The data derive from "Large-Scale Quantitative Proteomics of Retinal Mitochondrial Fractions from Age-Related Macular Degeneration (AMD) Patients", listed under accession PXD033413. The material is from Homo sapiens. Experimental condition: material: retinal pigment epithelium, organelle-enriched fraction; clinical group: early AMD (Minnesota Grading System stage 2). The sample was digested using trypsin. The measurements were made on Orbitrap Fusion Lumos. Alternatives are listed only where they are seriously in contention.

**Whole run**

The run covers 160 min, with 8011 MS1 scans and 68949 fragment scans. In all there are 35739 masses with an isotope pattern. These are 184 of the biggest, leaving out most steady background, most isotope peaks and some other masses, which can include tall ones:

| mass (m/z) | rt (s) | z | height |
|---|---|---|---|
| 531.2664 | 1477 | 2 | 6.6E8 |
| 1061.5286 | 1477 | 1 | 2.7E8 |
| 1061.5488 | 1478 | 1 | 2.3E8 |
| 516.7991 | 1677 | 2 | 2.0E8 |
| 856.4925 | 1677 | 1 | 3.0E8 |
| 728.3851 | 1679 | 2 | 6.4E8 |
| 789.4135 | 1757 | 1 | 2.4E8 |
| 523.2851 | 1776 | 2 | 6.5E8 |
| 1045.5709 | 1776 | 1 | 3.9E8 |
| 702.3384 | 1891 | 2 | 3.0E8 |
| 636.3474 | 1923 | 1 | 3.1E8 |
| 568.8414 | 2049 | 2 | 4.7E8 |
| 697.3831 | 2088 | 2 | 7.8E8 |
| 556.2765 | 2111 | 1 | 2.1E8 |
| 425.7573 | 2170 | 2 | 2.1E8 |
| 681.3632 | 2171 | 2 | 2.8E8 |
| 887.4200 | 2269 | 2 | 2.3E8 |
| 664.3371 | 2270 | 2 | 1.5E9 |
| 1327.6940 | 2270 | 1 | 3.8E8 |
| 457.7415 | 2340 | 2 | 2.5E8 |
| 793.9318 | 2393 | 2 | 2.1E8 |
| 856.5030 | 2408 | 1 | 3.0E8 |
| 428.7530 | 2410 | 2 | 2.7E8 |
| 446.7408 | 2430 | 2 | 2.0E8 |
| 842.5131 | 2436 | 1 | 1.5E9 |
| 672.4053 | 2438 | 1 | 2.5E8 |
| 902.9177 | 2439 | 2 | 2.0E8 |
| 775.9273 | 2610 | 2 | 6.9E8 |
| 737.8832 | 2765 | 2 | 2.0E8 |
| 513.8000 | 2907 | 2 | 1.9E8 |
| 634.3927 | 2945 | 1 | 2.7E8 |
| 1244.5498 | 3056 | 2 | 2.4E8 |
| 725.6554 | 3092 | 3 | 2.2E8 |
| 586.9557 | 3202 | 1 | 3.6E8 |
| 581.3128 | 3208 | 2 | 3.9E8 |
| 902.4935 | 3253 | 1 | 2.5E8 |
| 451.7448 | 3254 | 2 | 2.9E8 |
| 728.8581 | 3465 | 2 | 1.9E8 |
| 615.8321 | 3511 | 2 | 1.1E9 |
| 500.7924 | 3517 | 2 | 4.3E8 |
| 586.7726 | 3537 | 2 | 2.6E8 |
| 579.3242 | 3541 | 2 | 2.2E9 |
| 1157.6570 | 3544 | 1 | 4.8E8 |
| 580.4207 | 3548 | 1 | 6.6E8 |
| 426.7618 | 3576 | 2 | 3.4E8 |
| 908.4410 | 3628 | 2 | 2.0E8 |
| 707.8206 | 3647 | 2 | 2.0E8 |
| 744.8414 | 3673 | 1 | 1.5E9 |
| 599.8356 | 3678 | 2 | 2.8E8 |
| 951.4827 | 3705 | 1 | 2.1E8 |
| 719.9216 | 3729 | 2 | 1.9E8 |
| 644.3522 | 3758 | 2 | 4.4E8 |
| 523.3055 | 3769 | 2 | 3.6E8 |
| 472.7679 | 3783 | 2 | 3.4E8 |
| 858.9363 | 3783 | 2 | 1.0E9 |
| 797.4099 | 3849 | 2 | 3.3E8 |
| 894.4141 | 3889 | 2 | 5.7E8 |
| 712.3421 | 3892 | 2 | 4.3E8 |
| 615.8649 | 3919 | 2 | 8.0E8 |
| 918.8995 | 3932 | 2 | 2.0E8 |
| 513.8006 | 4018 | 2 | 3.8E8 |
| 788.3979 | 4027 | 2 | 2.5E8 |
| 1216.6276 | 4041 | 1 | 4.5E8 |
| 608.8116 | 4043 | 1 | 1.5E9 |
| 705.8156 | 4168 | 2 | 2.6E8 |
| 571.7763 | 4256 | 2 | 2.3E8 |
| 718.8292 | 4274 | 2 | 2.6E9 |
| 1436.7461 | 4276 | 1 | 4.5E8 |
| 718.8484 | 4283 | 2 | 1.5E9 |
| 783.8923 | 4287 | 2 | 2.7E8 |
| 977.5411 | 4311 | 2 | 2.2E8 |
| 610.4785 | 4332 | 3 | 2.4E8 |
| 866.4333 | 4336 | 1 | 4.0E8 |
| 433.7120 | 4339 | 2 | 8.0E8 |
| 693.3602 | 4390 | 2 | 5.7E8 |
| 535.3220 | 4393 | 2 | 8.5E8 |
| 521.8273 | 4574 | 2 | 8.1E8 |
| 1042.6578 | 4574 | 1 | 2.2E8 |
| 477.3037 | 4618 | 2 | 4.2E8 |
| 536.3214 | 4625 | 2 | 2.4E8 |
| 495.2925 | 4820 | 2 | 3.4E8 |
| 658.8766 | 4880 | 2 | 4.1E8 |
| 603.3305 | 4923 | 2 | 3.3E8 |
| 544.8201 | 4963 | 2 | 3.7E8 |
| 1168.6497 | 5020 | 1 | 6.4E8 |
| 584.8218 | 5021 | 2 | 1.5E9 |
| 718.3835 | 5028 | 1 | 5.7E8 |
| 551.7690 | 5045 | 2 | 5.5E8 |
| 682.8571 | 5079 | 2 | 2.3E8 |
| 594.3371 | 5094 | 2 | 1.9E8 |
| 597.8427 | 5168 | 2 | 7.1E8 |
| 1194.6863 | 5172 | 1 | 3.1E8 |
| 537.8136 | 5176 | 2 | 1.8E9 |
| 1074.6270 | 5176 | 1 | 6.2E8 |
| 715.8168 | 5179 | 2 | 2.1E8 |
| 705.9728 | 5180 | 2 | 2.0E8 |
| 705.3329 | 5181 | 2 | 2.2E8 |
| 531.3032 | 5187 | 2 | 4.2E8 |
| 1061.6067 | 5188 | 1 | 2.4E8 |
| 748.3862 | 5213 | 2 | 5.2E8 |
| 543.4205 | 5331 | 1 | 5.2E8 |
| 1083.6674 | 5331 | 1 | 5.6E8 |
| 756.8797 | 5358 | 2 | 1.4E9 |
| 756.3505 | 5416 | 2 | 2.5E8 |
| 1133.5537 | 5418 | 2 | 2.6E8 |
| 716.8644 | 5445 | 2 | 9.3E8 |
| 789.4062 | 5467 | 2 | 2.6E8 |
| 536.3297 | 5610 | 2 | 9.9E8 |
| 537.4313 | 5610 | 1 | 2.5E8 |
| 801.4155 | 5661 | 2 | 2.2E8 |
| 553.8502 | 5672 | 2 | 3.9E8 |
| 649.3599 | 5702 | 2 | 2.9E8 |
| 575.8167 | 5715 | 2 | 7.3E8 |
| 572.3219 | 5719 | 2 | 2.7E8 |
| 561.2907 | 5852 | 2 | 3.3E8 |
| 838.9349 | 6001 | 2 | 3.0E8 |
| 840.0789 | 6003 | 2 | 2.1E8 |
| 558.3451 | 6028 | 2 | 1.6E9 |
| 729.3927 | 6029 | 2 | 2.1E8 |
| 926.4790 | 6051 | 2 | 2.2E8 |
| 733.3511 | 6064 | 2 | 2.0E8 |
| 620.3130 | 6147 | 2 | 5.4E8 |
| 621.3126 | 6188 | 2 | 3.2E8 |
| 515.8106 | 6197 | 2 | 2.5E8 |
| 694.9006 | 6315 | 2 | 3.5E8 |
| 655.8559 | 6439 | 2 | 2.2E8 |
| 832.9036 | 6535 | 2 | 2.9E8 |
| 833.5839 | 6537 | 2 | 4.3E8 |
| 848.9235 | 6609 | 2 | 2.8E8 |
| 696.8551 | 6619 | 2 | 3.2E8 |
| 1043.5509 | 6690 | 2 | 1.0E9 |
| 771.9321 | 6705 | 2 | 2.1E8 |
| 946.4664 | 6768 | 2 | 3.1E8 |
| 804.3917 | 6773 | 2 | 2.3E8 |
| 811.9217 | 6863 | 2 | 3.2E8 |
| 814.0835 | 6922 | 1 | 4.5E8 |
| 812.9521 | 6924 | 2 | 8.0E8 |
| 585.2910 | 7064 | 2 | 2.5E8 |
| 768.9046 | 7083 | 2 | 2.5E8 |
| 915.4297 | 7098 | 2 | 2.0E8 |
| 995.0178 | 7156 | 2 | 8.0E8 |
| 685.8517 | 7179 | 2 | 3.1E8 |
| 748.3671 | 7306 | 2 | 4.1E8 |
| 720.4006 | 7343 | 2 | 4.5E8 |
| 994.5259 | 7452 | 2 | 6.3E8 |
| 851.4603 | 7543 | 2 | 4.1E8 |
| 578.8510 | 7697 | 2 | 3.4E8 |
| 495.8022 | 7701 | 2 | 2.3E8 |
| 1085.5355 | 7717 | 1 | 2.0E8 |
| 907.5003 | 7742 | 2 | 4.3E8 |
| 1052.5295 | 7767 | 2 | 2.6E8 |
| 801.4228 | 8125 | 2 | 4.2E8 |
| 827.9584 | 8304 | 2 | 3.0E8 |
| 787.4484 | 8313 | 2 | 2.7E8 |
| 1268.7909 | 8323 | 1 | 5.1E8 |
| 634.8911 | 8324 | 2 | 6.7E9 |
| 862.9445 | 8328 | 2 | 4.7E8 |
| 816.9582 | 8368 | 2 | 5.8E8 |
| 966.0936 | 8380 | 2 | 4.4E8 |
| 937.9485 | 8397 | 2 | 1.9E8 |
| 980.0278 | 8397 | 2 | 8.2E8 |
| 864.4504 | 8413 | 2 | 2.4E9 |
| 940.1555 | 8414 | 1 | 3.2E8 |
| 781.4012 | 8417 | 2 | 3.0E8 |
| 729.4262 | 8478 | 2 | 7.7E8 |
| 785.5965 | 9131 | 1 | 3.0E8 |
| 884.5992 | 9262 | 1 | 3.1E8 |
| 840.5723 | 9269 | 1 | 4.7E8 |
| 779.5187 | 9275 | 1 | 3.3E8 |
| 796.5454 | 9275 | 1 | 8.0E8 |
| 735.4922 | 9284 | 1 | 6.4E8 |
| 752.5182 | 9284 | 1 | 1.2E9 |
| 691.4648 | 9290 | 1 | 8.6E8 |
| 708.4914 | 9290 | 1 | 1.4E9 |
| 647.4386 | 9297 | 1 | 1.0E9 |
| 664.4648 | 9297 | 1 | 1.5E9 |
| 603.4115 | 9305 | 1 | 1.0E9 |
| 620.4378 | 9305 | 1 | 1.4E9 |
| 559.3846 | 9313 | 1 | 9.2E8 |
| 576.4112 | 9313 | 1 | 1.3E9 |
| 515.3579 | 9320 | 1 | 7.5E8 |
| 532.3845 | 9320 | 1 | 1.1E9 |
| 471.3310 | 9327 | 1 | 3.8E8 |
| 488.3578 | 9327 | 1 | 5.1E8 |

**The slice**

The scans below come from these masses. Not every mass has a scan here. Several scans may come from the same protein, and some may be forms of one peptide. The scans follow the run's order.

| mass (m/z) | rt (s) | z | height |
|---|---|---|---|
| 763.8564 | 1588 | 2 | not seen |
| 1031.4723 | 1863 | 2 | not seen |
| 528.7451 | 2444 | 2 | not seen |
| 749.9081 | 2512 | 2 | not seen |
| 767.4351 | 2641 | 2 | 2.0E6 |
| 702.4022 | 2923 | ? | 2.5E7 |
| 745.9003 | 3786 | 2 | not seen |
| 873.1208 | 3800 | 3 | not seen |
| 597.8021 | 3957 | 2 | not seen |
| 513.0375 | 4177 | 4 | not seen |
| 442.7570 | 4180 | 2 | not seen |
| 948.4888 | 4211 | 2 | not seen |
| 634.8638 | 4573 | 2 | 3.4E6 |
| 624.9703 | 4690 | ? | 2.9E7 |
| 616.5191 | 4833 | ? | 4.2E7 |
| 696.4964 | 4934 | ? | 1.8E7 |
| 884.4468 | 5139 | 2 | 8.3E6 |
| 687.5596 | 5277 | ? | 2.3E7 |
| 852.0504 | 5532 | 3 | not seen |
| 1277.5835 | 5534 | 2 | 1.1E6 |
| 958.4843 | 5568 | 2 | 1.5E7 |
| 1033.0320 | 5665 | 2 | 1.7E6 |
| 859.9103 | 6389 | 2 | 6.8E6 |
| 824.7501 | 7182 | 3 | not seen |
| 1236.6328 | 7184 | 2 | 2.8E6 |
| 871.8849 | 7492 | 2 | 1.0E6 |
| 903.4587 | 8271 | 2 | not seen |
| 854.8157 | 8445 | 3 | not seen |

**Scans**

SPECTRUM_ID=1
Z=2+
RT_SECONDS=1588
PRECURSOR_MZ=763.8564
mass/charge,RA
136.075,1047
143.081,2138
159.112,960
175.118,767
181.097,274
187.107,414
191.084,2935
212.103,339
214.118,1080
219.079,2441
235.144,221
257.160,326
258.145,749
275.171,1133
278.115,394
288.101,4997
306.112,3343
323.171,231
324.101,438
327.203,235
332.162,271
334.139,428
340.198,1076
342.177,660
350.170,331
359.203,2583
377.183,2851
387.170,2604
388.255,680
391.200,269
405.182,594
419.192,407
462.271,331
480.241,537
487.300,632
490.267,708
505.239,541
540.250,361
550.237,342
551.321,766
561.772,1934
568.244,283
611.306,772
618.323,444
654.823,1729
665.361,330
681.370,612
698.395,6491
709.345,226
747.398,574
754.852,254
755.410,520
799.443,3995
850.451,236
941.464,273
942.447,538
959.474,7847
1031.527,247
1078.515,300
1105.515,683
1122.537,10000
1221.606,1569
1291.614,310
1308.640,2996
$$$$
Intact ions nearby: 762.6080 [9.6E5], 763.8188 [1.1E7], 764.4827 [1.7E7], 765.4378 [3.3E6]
Peak identities: y1 +R at 175.118, y3 +PS at 359.203, y4 +K at 487.300, y6 +PN at 698.395, y7 +T at 799.443, y8 +C(+57.02) at 959.474, y8²⁺ at 480.241, y9 +Y at 1122.537, y9²⁺ at 561.772, y10 +V at 1221.606, y10²⁺ at 611.306, y11 +S at 1308.640, y11²⁺ at 654.823, b2 +SM at 219.079, b3 +S at 306.112, b4 +V at 405.182, b5 +Y at 568.244, y3-NH3 at 342.177, y6-NH3 at 681.370, y8-H2O at 941.464, y8-NH3 at 942.447, y9-NH3 at 1105.515, y11-NH3 at 1291.614, b3-H2O at 288.101, b4-H2O at 387.170, b5-H2O at 550.237, a2 at 191.084, a3 at 278.115, a4 at 377.183, a5 at 540.250, p-H2O²⁺ at 754.852, internal SV-CO at 159.112, internal SV at 187.107, internal PN at 212.103, internal YC(+57.02) at 324.101, internal SVY-H2O at 332.162, internal PNK at 340.198, internal SVY at 350.170, imm Y at 136.075
Best hit: SMSVYC(+57.02)TPNKPSR
ID confidence: very strong, 99%
Close rivals: n/a
From: Sarcoplasmic/endoplasmic reticulum calcium ATPase 2 (ATP2A2, P16615)

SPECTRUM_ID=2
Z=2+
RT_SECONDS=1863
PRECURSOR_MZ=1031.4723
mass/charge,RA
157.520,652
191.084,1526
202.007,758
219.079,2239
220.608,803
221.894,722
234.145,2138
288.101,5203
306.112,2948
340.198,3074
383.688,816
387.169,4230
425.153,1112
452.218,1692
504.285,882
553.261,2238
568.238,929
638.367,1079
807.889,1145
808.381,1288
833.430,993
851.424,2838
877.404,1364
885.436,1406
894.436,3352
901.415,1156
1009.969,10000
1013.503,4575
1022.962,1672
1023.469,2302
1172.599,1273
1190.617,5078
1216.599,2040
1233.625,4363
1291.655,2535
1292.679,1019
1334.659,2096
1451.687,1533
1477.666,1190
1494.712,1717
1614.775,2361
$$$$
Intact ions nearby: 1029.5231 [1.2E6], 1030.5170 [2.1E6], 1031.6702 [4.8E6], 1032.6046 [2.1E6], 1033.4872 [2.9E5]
Against scan 1, this peptide measures about 535.23 Da heavier. Recurring here: scan 1's b2, b3 and b5. Moved by the same mass: scan 1's y3 to 894.436 (y8 here), y6 to 1233.625 (y11 here), y7 to 1334.659 (y12 here), y8 to 1494.712 (y13 here).
Peak identities: y2 +SK at 234.145, y4 +SM at 452.218, y5 +T at 553.261, y8 +PSR(+0.98) at 894.436, y11 +PNK at 1233.625, y12 +T at 1334.659, y13 +C(+57.02) at 1494.712, b2 +SM at 219.079, b3 +S at 306.112, b5 +VY at 568.238, y8-NH3 at 877.404, y11-NH3 at 1216.599, y13-NH3 at 1477.666, b3-H2O at 288.101, b4-H2O at 387.169, a2 at 191.084, p-NH3²⁺ at 1022.962, internal PNK at 340.198, p-NH3²⁺ 13C at 1023.469
Best hit: SMSVYC(+57.02)TPNKPSR(+0.98)TSMSK
ID confidence: strong, 90%
Close rivals: n/a
From: Sarcoplasmic/endoplasmic reticulum calcium ATPase 2 (ATP2A2, P16615)

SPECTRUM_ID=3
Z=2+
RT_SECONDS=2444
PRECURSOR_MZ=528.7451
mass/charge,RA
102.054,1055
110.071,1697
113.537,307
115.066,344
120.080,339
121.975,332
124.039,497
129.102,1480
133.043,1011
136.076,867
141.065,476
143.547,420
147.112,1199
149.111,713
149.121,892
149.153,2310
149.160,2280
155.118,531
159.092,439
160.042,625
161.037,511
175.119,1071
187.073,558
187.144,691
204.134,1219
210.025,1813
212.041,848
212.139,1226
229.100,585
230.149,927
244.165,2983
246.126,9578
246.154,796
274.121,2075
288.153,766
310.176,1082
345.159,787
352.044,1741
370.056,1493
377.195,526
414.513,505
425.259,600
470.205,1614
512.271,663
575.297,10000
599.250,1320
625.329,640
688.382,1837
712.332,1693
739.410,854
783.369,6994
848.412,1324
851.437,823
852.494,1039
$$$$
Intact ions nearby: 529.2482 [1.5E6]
Peak identities: y1 +K at 147.112, y2 +Y at 310.176, y3 +C(+57.02) at 470.205, y4 +E at 599.250, y5 +I at 712.332, y6 +A at 783.369, b2 +C(+57.02)I at 274.121, b3 +A at 345.159, y1-H2O at 129.102, a1 at 133.043, a2 at 246.126, imm E at 102.054, imm Y at 136.076
Best hit: C(+57.02)IAIEC(+57.02)YK
ID confidence: very strong, 99%
Close rivals: n/a
From: 3-ketodihydrosphingosine reductase (KDSR, Q06136)

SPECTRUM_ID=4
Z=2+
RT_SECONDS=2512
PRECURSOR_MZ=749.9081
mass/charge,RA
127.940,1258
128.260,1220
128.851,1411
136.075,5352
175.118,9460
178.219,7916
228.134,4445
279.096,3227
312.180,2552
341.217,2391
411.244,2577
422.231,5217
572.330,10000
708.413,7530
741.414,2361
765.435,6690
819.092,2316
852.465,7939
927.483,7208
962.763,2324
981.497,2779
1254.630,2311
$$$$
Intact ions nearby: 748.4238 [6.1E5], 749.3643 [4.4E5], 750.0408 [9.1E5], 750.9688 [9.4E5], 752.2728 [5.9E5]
Peak identities: y1 +R at 175.118, y4 +HFI at 572.330, y6²⁺ +RD at 422.231, b2 +VQ at 228.134, b3 +L at 341.217, b8 at 927.483
Best hit: VQLVTDRDHFIR
ID confidence: strong, 90%
Close rivals: n/a
From: Transmembrane prolyl 4-hydroxylase (P4HTM, Q9NXG6)

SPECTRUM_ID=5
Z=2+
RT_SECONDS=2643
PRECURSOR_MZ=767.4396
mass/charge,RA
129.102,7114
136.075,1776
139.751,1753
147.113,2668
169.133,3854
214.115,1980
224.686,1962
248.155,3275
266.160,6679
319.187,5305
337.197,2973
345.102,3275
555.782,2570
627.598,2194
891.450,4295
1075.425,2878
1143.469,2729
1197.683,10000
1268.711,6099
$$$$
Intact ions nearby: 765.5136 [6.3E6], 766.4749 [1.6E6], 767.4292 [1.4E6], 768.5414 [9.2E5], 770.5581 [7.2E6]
Peak identities: y1 +K at 147.113, y12 at 1197.683, y13 +A at 1268.711, b2 +HK at 266.160, b3 +A at 337.197, y1-H2O at 129.102, b3-H2O at 319.187
Best hit: HKAPVIDIGIANTGK
ID confidence: weak, 60%
Close rivals: n/a
From: Transducin beta-like protein 2 (TBL2, Q9Y4P3), if the peptide is right

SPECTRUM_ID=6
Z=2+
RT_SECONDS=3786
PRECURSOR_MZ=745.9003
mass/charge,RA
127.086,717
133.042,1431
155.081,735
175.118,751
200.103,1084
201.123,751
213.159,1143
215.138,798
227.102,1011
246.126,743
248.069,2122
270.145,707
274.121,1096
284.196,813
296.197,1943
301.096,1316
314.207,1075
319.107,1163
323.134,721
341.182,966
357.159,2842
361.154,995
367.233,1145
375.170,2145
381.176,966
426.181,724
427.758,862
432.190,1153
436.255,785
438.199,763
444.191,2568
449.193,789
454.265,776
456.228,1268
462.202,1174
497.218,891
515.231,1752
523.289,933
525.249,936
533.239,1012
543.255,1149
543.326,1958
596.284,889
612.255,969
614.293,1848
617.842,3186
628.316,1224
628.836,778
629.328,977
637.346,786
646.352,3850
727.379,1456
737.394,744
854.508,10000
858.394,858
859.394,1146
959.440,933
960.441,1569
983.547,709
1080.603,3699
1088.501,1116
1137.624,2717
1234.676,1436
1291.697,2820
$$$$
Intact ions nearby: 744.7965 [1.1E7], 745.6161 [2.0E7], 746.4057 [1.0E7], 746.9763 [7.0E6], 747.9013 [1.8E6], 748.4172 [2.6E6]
Peak identities: y1 +R at 175.118, y5 at 543.326, y8 +PTL at 854.508, y8²⁺ at 427.758, y9 +E at 983.547, y10 +P at 1080.603, y11 +G at 1137.624, y12 +P at 1234.676, y12²⁺ at 617.842, y13 +G at 1291.697, y13²⁺ at 646.352, b2 +AQ at 200.103, y13-H2O²⁺ at 637.346, p-NH3²⁺ at 737.394, internal PGPE at 381.176
Best hit: AQGPGPEPTLGPLTR
ID confidence: very strong, 99%
Close rivals: n/a
From: Transmembrane prolyl 4-hydroxylase (P4HTM, Q9NXG6)

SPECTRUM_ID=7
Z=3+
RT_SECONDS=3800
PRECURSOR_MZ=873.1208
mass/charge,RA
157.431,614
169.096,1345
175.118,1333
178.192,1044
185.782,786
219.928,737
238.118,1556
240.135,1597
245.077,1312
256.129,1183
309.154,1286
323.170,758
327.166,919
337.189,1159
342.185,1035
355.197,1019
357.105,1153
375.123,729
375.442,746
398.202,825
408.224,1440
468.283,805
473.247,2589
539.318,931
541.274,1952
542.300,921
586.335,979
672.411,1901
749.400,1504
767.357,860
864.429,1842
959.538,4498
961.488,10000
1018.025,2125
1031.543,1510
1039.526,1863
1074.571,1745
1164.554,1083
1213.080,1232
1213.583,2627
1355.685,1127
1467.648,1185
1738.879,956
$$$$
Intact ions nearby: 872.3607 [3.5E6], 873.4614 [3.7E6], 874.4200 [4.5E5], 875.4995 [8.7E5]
Peak identities: y1 +R at 175.118, y5 at 541.274, y7 +PE at 767.357, y8 +P at 864.429, y9 +P at 961.488, y13 at 1355.685, y20²⁺ at 1039.526, b2 +AP at 169.096, b3 +A at 240.135, b4 +S at 327.166, b6 +VL at 539.318, b4-H2O at 309.154, b5-H2O at 408.224, internal PAS-H2O at 238.118, internal PAS at 256.129, internal PASV at 355.197, internal PASVL at 468.283
Best hit: APASVLPAATPRQ(+0.98)SLGHPPPEPGPDR via the M+1 peak
ID confidence: strong, 90%
Close rivals: n/a
From: cAMP-dependent protein kinase type II-alpha regulatory subunit (PRKAR2A, P13861)

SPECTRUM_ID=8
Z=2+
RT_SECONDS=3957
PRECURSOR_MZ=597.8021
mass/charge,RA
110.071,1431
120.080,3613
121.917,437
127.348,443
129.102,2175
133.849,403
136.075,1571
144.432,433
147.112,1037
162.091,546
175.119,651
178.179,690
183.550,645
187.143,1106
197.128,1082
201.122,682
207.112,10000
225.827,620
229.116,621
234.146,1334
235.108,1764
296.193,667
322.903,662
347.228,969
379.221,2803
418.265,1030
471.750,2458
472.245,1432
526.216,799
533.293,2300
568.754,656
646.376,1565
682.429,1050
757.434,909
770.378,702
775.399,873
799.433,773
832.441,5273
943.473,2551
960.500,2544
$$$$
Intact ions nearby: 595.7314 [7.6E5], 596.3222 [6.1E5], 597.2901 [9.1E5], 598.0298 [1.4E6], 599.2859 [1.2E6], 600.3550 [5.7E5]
Peak identities: y1 +K at 147.112, y2 +S at 234.146, y3 +L at 347.228, y4 +A at 418.265, y5 +D at 533.293, y6 +I at 646.376, y8 +GE at 832.441, y9 +Q at 960.500, b2 +SF at 235.108, y1-H2O at 129.102, y9-NH3 at 943.473, y9-H2O²⁺ at 471.750, y9-NH3²⁺ at 472.245, a2 at 207.112, internal LS at 201.122, internal ID at 229.116, imm F at 120.080
Best hit: SFQGEIDALSK
ID confidence: very strong, 99%
Close rivals: n/a
From: Protein CASP (CUX1, Q13948)

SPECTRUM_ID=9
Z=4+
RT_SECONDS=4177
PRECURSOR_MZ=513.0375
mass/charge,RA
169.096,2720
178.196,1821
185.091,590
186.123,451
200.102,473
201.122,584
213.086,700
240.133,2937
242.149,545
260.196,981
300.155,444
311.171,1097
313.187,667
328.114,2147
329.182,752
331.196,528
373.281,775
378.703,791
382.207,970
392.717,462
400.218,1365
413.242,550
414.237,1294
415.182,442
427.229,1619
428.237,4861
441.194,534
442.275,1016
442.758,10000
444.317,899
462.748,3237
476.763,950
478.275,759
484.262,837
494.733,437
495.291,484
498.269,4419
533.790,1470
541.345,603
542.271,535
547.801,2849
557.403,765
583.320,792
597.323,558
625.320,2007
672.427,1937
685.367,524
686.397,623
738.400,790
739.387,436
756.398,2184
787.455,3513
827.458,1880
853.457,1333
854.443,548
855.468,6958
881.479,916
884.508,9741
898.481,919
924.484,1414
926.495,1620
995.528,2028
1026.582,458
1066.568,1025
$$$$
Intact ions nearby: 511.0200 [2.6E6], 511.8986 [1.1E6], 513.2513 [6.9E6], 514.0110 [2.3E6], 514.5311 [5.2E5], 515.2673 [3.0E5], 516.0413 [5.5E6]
Peak identities: y2 +LK at 260.196, y3 +L at 373.281, y4 +A at 444.317, y5 +L at 557.403, y6 +D at 672.427, y7 +D at 787.455, y8 +P at 884.508, y8²⁺ at 442.758, y9²⁺ +A at 478.275, y10 +A at 1026.582, b6 at 685.367, b7 +A at 756.398, b7²⁺ at 378.703, b8 +V at 855.468, b8²⁺ at 428.237, b9²⁺ +P at 476.763, b11²⁺ +AA at 547.801, b12²⁺ +A at 583.320, b18³⁺ at 597.323, internal PA at 169.096, internal PD-CO at 185.091, internal PD at 213.086, internal PAA at 240.133, internal AAV at 242.149, internal DLA at 300.155, internal PAAA at 311.171, internal AAAV at 313.187, internal PDD at 328.114, internal DLAL at 413.242, internal DDLA at 415.182, internal PDDLAL at 625.320
Best hit: KREEAAAVPAAAPDDLALLK
ID confidence: very strong, 99%
Close rivals: n/a
From: Protein LYRIC (MTDH, Q86UE4)

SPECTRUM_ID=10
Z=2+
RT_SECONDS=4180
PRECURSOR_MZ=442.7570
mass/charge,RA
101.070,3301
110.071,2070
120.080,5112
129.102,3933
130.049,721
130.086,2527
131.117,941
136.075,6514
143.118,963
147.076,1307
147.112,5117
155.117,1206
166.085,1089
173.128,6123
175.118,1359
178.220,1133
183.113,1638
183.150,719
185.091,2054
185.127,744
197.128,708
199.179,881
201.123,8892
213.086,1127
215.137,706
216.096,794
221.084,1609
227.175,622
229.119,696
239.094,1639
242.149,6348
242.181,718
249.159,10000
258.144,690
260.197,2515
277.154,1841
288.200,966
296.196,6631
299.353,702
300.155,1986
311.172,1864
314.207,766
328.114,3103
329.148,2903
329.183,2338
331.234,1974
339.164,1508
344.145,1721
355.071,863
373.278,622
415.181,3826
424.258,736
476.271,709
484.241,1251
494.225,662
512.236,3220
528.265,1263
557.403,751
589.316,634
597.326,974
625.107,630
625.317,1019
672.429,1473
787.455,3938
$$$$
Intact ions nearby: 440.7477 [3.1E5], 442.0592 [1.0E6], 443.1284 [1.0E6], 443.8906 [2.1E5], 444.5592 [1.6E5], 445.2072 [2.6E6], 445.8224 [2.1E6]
Compared with scan 9, this peptide measures about 1164.62 Da lighter. Shared peaks include scan 9's y2, y3, y5, y6 and y7.
Peak identities: y1 +K at 147.112, y2 +L at 260.197, y3 +L at 373.278, y5 +LA at 557.403, y6 +D at 672.429, y7 +D at 787.455, b2 +PD at 213.086, b3 +D at 328.114, b5 +LA at 512.236, b6 +L at 625.317, y1-H2O at 129.102, y1-NH3 at 130.086, b5-H2O at 494.225, a2 at 185.091, a5 at 484.241, a6 at 597.326, internal DLA at 300.155, internal DDL at 344.145, internal DDLA at 415.181
Best hit: PDDLALLK
ID confidence: very strong, 99%
Close rivals: n/a
From: Protein LYRIC (MTDH, Q86UE4)

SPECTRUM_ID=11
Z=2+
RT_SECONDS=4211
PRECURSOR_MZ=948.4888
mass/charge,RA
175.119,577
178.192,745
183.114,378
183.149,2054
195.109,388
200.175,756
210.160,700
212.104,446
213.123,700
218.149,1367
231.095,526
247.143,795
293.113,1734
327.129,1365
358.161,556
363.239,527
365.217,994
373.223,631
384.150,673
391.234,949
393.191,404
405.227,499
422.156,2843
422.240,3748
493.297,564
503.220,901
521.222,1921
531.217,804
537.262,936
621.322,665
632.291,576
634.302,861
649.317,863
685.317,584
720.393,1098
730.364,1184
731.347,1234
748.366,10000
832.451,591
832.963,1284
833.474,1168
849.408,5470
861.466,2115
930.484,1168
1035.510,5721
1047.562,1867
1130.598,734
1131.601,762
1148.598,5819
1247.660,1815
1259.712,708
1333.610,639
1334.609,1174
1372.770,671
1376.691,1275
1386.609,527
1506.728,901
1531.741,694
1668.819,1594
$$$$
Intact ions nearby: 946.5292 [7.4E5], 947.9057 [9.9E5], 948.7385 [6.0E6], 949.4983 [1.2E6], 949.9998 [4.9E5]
Peak identities: y2 +AK at 218.149, y3 +F at 365.217, y4 +G at 422.240, y5 +D at 537.262, y7 +PN at 748.366, y8 +T at 849.408, y10 +SV at 1035.510, y12 +VL at 1247.660, y13 +E at 1376.691, y15 +YE at 1668.819, b3 +KVY at 391.234, b5 +EE at 649.317, b7 +VL at 861.466, b9 +SV at 1047.562, b10 +T at 1148.598, b14 at 1531.741, b2-H2O at 210.160, b3-H2O at 373.223, b5-NH3 at 632.291, b6-H2O at 730.364, b6-NH3 at 731.347, b8-H2O at 930.484, b10-H2O at 1130.598, b10-NH3 at 1131.601, a2 at 200.175, a3 at 363.239, a5 at 621.322, a7 at 833.474, internal PN at 212.104, internal YE at 293.113, internal PND at 327.129, internal EEV at 358.161, internal PNDG at 384.150, internal YEE at 422.156, internal VYEE at 521.222, internal PNDGF at 531.217
Best hit: KVYEEVLSVTPNDGFAK
ID confidence: very strong, 99%
Close rivals: n/a
From: Aspartyl/asparaginyl beta-hydroxylase (ASPH, Q12797)

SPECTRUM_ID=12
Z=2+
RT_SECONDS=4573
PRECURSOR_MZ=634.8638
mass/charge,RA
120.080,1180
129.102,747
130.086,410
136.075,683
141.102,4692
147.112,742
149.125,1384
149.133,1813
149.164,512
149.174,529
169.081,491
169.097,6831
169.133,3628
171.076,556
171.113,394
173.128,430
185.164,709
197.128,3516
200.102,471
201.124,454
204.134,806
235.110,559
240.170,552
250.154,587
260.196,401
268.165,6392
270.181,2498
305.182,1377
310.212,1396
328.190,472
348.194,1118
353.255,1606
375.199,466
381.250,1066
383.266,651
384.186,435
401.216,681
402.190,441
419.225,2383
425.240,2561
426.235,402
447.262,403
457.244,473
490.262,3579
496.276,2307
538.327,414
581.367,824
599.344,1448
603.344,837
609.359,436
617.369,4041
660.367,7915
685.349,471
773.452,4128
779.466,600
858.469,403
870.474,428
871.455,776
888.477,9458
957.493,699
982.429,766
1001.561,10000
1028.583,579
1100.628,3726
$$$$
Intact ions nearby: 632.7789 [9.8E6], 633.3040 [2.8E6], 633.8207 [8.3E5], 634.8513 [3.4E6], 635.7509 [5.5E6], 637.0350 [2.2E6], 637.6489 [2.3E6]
Peak identities: y1 +K at 147.112, y2 +G at 204.134, y3 +T at 305.182, y4 +N at 419.225, y5 +A at 490.262, y6 +I at 603.344, y7 +G at 660.367, y8 +I at 773.452, y9 +D at 888.477, y10 +I at 1001.561, y11 +V at 1100.628, y12²⁺ +P at 599.344, b2 +AP at 169.097, b3 +V at 268.165, b4 +I at 381.250, b5 +D at 496.276, b6 +I at 609.359, b8 +GI at 779.466, y1-H2O at 129.102, y1-NH3 at 130.086, y4-H2O at 401.216, y9-H2O at 870.474, y9-NH3 at 871.455, b3-H2O at 250.154, a2 at 141.102, a3 at 240.170, a4 at 353.255, a6 at 581.367, internal PV-CO at 169.133, internal IG at 171.113, internal PV at 197.128, internal PVI at 310.212, internal PVID at 425.240
Best hit: APVIDIGIANTGK
ID confidence: very strong, 99%
Close rivals: n/a
From: Transducin beta-like protein 2 (TBL2, Q9Y4P3)

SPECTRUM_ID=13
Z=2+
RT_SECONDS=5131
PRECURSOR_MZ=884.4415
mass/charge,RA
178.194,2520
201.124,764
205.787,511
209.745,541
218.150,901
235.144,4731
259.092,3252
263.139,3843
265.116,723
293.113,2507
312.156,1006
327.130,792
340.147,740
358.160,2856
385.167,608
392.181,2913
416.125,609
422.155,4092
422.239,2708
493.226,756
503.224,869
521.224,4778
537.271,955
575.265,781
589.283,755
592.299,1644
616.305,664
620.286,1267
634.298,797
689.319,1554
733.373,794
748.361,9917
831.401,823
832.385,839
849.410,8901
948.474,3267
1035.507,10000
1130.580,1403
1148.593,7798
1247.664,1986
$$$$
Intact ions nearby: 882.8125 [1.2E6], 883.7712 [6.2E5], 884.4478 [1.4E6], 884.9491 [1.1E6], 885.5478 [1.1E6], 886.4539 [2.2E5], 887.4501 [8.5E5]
Relative to scan 11, the neutral mass is about 128.09 Da lighter. The peaks in common include that scan's y2, y4, y5, y7, y8, y10 and y12. Moved by the same mass: that scan's b3 to 263.139 (b2 here), b5 to 521.224 (b4 here), b7 to 733.373 (b6 here).
Peak identities: y2 +AK at 218.150, y4 +GF at 422.239, y5 +D at 537.271, y7 +PN at 748.361, y8 +T at 849.410, y9 +V at 948.474, y10 +S at 1035.507, y11 +L at 1148.593, y12 +V at 1247.664, b2 +VY at 263.139, b3 +E at 392.181, b4 +E at 521.224, b5 +V at 620.286, b6 +L at 733.373, y2-NH3 at 201.124, y8-H2O at 831.401, y8-NH3 at 832.385, y11-H2O at 1130.580, a2 at 235.144, a4 at 493.226, a5 at 592.299, internal EE at 259.092, internal YE-CO at 265.116, internal YE at 293.113, internal PND at 327.130, internal EEV-H2O at 340.147, internal EEV at 358.160, internal YEE at 422.155
Best hit: VYEEVLSVTPNDGFAK
ID confidence: very strong, 99%
Close rivals: n/a
From: Aspartyl/asparaginyl beta-hydroxylase (ASPH, Q12797)

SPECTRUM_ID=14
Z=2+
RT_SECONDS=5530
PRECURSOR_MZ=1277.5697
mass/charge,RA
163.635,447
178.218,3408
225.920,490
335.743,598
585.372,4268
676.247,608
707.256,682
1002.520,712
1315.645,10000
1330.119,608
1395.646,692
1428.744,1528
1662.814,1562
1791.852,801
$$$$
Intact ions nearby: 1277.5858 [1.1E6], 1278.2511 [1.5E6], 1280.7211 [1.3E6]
Peak identities: y5 at 585.372, y10 at 1002.520, y13 +PSE at 1315.645, y14 +L at 1428.744, y16 +SF at 1662.814, y17 +E at 1791.852, b7 at 676.247
Best hit: SSEDDAASESFLPSEGASSDPVTLR
ID confidence: strong, 90%
Close rivals: n/a
From: E3 ubiquitin-protein ligase AMFR (AMFR, Q9UKV5)

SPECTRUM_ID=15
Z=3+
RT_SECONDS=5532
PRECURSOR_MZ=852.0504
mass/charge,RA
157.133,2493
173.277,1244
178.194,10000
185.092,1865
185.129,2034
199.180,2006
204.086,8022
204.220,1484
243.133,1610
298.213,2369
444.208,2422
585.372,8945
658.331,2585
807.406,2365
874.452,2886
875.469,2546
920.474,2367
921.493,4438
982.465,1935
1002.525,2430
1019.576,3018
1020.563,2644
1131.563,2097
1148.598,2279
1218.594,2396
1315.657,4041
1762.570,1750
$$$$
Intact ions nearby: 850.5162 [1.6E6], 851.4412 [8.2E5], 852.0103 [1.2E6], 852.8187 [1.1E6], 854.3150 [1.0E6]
Same neutral mass as scan 14, at another charge and at about the same time. Recurring here: that scan's y5, y10 and y13.
Peak identities: y5 at 585.372, y8 +SSD at 874.452, y10 +GA at 1002.525, y11 +E at 1131.563, y12 +S at 1218.594, y13 +P at 1315.657, y13²⁺ at 658.331
Best hit: SSEDDAASESFLPSEGASSDPVTLR
ID confidence: strong, 90%
Close rivals: n/a
From: E3 ubiquitin-protein ligase AMFR (AMFR, Q9UKV5)

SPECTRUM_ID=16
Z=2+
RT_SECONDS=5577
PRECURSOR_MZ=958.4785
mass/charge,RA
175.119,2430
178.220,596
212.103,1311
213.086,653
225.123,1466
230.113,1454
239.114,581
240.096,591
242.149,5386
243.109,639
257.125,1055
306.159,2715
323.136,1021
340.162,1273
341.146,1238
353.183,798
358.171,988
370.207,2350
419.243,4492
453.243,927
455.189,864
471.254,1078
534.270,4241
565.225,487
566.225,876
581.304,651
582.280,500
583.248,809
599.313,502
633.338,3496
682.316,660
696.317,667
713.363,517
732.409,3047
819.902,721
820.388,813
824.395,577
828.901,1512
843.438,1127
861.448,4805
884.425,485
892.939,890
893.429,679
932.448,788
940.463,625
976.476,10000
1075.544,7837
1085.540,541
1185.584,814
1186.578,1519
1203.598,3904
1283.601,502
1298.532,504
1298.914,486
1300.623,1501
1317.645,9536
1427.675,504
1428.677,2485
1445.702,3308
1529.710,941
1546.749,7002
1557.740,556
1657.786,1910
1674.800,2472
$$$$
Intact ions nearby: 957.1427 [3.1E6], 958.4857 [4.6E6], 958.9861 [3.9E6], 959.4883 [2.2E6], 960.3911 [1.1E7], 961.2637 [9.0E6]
Peak identities: y1 +R at 175.119, y2 +M at 306.159, y3 +I at 419.243, y4 +D at 534.270, y5 +V at 633.338, y6 +V at 732.409, y7 +E at 861.448, y8 +D at 976.476, y9 +V at 1075.544, y10 +Q at 1203.598, y11 +N at 1317.645, y12 +Q at 1445.702, y13 +T at 1546.749, y14 +Q at 1674.800, b2 +LQ at 242.149, b3 +Q at 370.207, b4 +T at 471.254, b5 +Q at 599.313, b6 +N at 713.363, y7-H2O at 843.438, y10-H2O at 1185.584, y10-NH3 at 1186.578, y11-NH3 at 1300.623, y12-NH3 at 1428.677, y14-NH3 at 1657.786, y14-H2O²⁺ at 828.901, y15-H2O²⁺ at 892.939, y15-NH3²⁺ at 893.429, b2-NH3 at 225.123, b3-NH3 at 353.183, b4-H2O at 453.243, b5-H2O at 581.304, b7-NH3 at 824.395, internal QT-H2O at 212.103, internal QT at 230.113, internal QN at 243.109, internal QQ at 257.125, internal QQT-H2O at 340.162, internal QQT at 358.171
Best hit: LQQTQNQVDEVVDIMR
ID confidence: very strong, 99%
Close rivals: n/a
From: Vesicle-associated membrane protein 3 (VAMP3, Q15836)

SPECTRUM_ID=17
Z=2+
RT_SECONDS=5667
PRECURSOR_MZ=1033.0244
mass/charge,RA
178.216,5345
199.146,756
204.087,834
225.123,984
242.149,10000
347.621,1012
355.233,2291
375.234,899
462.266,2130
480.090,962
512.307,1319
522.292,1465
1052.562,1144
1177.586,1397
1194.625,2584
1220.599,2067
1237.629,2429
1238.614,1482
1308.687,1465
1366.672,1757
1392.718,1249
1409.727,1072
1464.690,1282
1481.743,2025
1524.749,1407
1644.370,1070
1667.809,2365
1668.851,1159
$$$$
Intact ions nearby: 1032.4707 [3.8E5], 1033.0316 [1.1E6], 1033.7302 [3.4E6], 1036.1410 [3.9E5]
Peak identities: y8 at 1052.562, y10 +GQ at 1237.629, y11 +A at 1308.687, y12 +T at 1409.727, y13 +D at 1524.749, b2 +LQ at 242.149, b3 +I at 355.233, y10-NH3 at 1220.599, y12-NH3 at 1392.718, b2-NH3 at 225.123
Best hit: LQIWDTAGQE(+57.02)SFRSITR
ID confidence: very weak, 35%
Close rivals: n/a
From: Ras-related protein Rab-2A (RAB2A, P61019) (or a close relative), if the peptide is right

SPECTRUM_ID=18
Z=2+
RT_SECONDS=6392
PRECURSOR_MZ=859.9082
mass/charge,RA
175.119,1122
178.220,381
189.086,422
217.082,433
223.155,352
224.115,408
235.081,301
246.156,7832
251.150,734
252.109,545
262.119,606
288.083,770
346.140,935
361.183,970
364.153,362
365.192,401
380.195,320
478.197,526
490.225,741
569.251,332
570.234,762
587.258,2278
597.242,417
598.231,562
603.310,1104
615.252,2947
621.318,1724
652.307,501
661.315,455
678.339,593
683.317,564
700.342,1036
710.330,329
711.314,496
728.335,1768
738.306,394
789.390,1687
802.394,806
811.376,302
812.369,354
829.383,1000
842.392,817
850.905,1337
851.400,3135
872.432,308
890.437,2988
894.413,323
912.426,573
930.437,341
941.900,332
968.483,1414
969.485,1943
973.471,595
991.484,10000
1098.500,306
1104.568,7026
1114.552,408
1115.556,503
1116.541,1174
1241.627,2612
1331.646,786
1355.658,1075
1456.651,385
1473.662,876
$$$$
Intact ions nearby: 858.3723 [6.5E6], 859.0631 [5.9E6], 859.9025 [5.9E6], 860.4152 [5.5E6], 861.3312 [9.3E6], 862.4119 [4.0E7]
Peak identities: y1 +R at 175.119, y2 +A at 246.156, y3 +D at 361.183, y4 +E at 490.225, y5 +L at 603.310, y6 +W at 789.390, y7 +T at 890.437, y8 +T at 991.484, y9 +L at 1104.568, y10 +H at 1241.627, y10²⁺ at 621.318, y11 +N at 1355.658, y11²⁺ at 678.339, y13²⁺ +TF at 802.394, b2 +DT at 217.082, b3 +F at 364.153, b4 +N at 478.197, b5 +H at 615.252, b6 +L at 728.335, b7 +T at 829.383, b8 +T at 930.437, b12 at 1473.662, y7-H2O at 872.432, y8-H2O at 973.471, b3-H2O at 346.140, b5-H2O at 597.242, b5-NH3 at 598.231, b6-H2O at 710.330, b6-NH3 at 711.314, b7-H2O at 811.376, b8-H2O at 912.426, b9-H2O at 1098.500, a2 at 189.086, a5 at 587.258, a6 at 700.342, p-H2O²⁺ at 850.905, p-NH3²⁺ at 851.400, internal HL-CO at 223.155, internal NH-CO at 224.115, internal HL at 251.150, internal NH at 252.109, internal FN at 262.119, internal NHL at 365.192
Best hit: DTFNHLTTWLEDAR
ID confidence: very strong, 99%
Close rivals: n/a
From: Ras-related protein Rab-2A (RAB2A, P61019)

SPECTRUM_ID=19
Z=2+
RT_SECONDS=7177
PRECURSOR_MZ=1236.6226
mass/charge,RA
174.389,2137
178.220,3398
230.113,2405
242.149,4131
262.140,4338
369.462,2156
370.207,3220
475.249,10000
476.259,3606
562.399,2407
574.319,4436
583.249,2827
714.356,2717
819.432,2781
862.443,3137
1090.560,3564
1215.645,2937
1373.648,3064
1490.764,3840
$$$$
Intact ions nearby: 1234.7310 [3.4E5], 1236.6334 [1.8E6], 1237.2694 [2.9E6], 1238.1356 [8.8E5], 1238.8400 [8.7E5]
Peak identities: y2 +DK at 262.140, y7 at 862.443, y9 +DI at 1090.560, b2 +LQ at 242.149, b3 +Q at 370.207
Best hit: LQQTQNQVDEVVDIMRVN(+0.98)VDK
ID confidence: weak, 50%
Close rivals: n/a
From: Vesicle-associated membrane protein 3 (VAMP3, Q15836), if the peptide is right

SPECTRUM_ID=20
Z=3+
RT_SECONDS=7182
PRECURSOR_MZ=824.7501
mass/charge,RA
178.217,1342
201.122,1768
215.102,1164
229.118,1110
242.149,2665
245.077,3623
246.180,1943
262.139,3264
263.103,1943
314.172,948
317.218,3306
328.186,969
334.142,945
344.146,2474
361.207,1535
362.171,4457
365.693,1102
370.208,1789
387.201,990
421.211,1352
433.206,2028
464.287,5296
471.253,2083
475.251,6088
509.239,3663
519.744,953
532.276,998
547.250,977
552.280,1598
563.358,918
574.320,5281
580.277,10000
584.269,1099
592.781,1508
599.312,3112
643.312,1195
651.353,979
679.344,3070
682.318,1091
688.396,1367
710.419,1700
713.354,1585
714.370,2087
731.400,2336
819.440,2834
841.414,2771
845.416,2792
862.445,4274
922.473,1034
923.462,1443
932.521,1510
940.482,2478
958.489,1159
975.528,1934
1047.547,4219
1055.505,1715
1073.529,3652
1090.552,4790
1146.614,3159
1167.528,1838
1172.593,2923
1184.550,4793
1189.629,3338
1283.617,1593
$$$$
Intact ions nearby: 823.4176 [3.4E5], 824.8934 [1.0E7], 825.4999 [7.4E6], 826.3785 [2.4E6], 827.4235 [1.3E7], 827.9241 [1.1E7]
Against scan 16, this peptide measures about 556.29 Da heavier. Recurring here: that scan's b2, b3, b4, b5 and b6. Moved by the same mass: that scan's y1 to 731.400 (y6 here), y2 to 862.445 (y7 here), y3 to 975.528 (y8 here), y4 to 1090.552 (y9 here), y5 to 1189.629 (y10 here).
Peak identities: y2 +DK at 262.139, y3 +V at 361.207, y4 +N at 475.251, y5 +V at 574.320, y6 +R(+0.98) at 731.400, y7 +M at 862.445, y8 +I at 975.528, y9 +D at 1090.552, y10 +V at 1189.629, b2 +LQ at 242.149, b3 +Q at 370.208, b4 +T at 471.253, b5 +Q at 599.312, b6 +N at 713.354, b7 +Q at 841.414, b8 +V at 940.482, b9 +D at 1055.505, b10 +E at 1184.550, b11 +V at 1283.617, y6-NH3 at 714.370, y7-NH3 at 845.416, y9-NH3 at 1073.529, y10-NH3 at 1172.593, b8-H2O at 922.473, b8-NH3 at 923.462, b10-NH3 at 1167.528, internal EV-CO at 201.122, internal VD at 215.102, internal EV at 229.118, internal DE at 245.077, internal VVD at 314.172, internal EVV at 328.186, internal VDE at 344.146
Best hit: LQQTQNQVDEVVDIMR(+0.98)VNVDK
ID confidence: strong, 90%
Close rivals: n/a
From: Vesicle-associated membrane protein 3 (VAMP3, Q15836)

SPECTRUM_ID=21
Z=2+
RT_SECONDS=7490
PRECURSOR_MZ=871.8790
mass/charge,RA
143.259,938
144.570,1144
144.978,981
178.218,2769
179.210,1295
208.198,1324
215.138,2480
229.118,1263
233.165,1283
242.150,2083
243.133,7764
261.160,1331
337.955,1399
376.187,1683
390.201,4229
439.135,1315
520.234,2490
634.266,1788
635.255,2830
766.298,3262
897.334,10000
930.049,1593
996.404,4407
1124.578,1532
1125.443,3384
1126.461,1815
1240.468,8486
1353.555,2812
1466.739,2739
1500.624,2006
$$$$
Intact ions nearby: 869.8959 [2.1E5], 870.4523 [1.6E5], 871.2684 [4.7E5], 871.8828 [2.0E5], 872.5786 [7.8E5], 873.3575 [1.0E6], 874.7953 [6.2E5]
Peak identities: y4 at 520.234, y5 +D at 635.255, y6 +M at 766.298, y7 +M at 897.334, y8 +V at 996.404, y9 +E at 1125.443, y10 +D at 1240.468, y11 +L at 1353.555, y12 +F at 1500.624, b2 +IE at 243.133, b3 +F at 390.201, a2 at 215.138, internal LD at 229.118, internal FL-CO at 233.165, internal FL at 261.160, internal FLD at 376.187
Best hit: IEFLDEVMMDAC(+57.02)NR
ID confidence: very strong, 99%
Close rivals: n/a
From: Probable D-lactate dehydrogenase, mitochondrial (LDHD, Q86WU2)

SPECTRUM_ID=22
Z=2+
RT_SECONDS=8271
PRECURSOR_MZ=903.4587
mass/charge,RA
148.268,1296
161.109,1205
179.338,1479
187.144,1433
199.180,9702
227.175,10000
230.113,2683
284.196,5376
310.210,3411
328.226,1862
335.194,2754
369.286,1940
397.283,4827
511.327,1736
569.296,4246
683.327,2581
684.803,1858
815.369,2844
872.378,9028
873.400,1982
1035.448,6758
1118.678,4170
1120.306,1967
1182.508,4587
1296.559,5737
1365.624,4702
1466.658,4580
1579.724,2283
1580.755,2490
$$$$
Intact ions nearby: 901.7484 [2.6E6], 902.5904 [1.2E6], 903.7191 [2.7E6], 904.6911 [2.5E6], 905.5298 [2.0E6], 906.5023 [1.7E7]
Peak identities: y3 +TSK at 335.194, y5 +YA at 569.296, y7 +MD at 815.369, y8 +G at 872.378, y9 +Y at 1035.448, y10 +F at 1182.508, y11 +N at 1296.559, y13 +GL at 1466.658, y14 +L at 1579.724, b2 +IL at 227.175, b4 +LG at 397.283, a2 at 199.180, a4 at 369.286, internal LLG at 284.196
Best hit: ILLGLNFYGMDYATSK
ID confidence: very strong, 99%
Close rivals: n/a
From: Chitinase domain-containing protein 1 (CHID1, Q9BWS9)

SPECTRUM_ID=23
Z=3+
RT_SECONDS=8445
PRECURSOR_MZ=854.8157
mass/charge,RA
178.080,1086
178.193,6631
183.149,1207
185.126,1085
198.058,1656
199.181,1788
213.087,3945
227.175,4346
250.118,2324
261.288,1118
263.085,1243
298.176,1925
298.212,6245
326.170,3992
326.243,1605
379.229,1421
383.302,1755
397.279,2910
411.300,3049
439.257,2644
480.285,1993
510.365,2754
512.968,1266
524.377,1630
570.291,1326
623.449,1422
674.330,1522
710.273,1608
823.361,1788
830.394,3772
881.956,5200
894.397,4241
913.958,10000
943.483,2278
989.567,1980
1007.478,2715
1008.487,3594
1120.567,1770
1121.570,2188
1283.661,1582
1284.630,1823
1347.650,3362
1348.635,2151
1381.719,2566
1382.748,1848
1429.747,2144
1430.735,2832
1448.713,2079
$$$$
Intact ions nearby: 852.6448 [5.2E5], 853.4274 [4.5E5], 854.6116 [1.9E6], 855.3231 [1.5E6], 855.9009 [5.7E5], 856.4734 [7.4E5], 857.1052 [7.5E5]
Peak identities: y12 at 1347.650, y12²⁺ at 674.330, y13 +T at 1448.713, y17²⁺ at 913.958, b2 +LL at 227.175, b3 +A at 298.212, b4 +L at 411.300, b5 +L at 524.377, b6 +V at 623.449, y17-CH4SO²⁺ at 881.956, a2 at 199.181, a4 at 383.302, internal LLV at 326.243, internal ALLV at 397.279, internal PPAIT at 480.285
Best hit: LLALLVIPPAITPGTDQLGM(+15.99)FTHK
ID confidence: strong, 90%
Close rivals: n/a
From: Chitinase domain-containing protein 1 (CHID1, Q9BWS9)

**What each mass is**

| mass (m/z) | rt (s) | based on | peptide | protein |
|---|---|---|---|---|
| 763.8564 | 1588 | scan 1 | SMSVYC(+57.02)TPNKPSR | ATP2A2 |
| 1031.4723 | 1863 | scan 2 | SMSVYC(+57.02)TPNKPSR(+0.98)TSMSK | ATP2A2 |
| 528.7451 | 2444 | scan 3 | C(+57.02)IAIEC(+57.02)YK | KDSR |
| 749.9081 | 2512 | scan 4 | VQLVTDRDHFIR | P4HTM |
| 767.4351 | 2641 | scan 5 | HKAPVIDIGIANTGK (uncertain) | TBL2, if the peptide is right |
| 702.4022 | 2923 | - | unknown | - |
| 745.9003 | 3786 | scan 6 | AQGPGPEPTLGPLTR | P4HTM |
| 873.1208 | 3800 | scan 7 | APASVLPAATPRQ(+0.98)SLGHPPPEPGPDR via the M+1 peak | PRKAR2A |
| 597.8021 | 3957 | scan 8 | SFQGEIDALSK | CUX1 |
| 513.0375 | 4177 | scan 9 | KREEAAAVPAAAPDDLALLK | MTDH |
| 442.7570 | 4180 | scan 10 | PDDLALLK | MTDH |
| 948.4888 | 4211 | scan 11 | KVYEEVLSVTPNDGFAK | ASPH |
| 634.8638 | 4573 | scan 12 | APVIDIGIANTGK | TBL2 |
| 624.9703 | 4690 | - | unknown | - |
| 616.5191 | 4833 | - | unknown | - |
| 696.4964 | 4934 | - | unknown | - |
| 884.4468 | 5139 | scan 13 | VYEEVLSVTPNDGFAK | ASPH |
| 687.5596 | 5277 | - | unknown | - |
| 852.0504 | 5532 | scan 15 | SSEDDAASESFLPSEGASSDPVTLR | AMFR |
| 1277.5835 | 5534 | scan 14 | SSEDDAASESFLPSEGASSDPVTLR | AMFR |
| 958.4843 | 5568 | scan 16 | LQQTQNQVDEVVDIMR | VAMP3 |
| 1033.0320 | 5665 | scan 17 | LQIWDTAGQE(+57.02)SFRSITR (only a guess) | RAB2A (or a close relative), if the peptide is right |
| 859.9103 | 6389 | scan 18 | DTFNHLTTWLEDAR | RAB2A |
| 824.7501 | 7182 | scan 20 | LQQTQNQVDEVVDIMR(+0.98)VNVDK | VAMP3 |
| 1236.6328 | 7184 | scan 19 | LQQTQNQVDEVVDIMRVN(+0.98)VDK (only a guess) | VAMP3, if the peptide is right |
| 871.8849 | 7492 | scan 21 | IEFLDEVMMDAC(+57.02)NR | LDHD |
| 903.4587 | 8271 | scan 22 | ILLGLNFYGMDYATSK | CHID1 |
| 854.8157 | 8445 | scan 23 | LLALLVIPPAITPGTDQLGM(+15.99)FTHK | CHID1 |

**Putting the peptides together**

- Scans 1 and 2: 2 peptides of Sarcoplasmic/endoplasmic reticulum calcium ATPase 2 (ATP2A2, P16615). These scans cover residues 493-510 of its 1042 residues.
- Scans 4 and 6: 2 peptides of Transmembrane prolyl 4-hydroxylase (P4HTM, Q9NXG6). These scans cover residues 99-113 and 125-136 of its 502 residues.
- Scans 9 and 10: 2 peptides of Protein LYRIC (MTDH, Q86UE4). These scans cover residues 88-107 of its 582 residues.
- Scans 11 and 13: 2 peptides of Aspartyl/asparaginyl beta-hydroxylase (ASPH, Q12797). These scans cover residues 475-491 of its 758 residues.
- Scans 16 and 20: 2 peptides of Vesicle-associated membrane protein 3 (VAMP3, Q15836). These scans cover residues 15-35 of its 100 residues. Scan 19 may belong here too.
- Scans 22 and 23: 2 peptides of Chitinase domain-containing protein 1 (CHID1, Q9BWS9). These scans cover residues 221-244 and 295-310 of its 393 residues.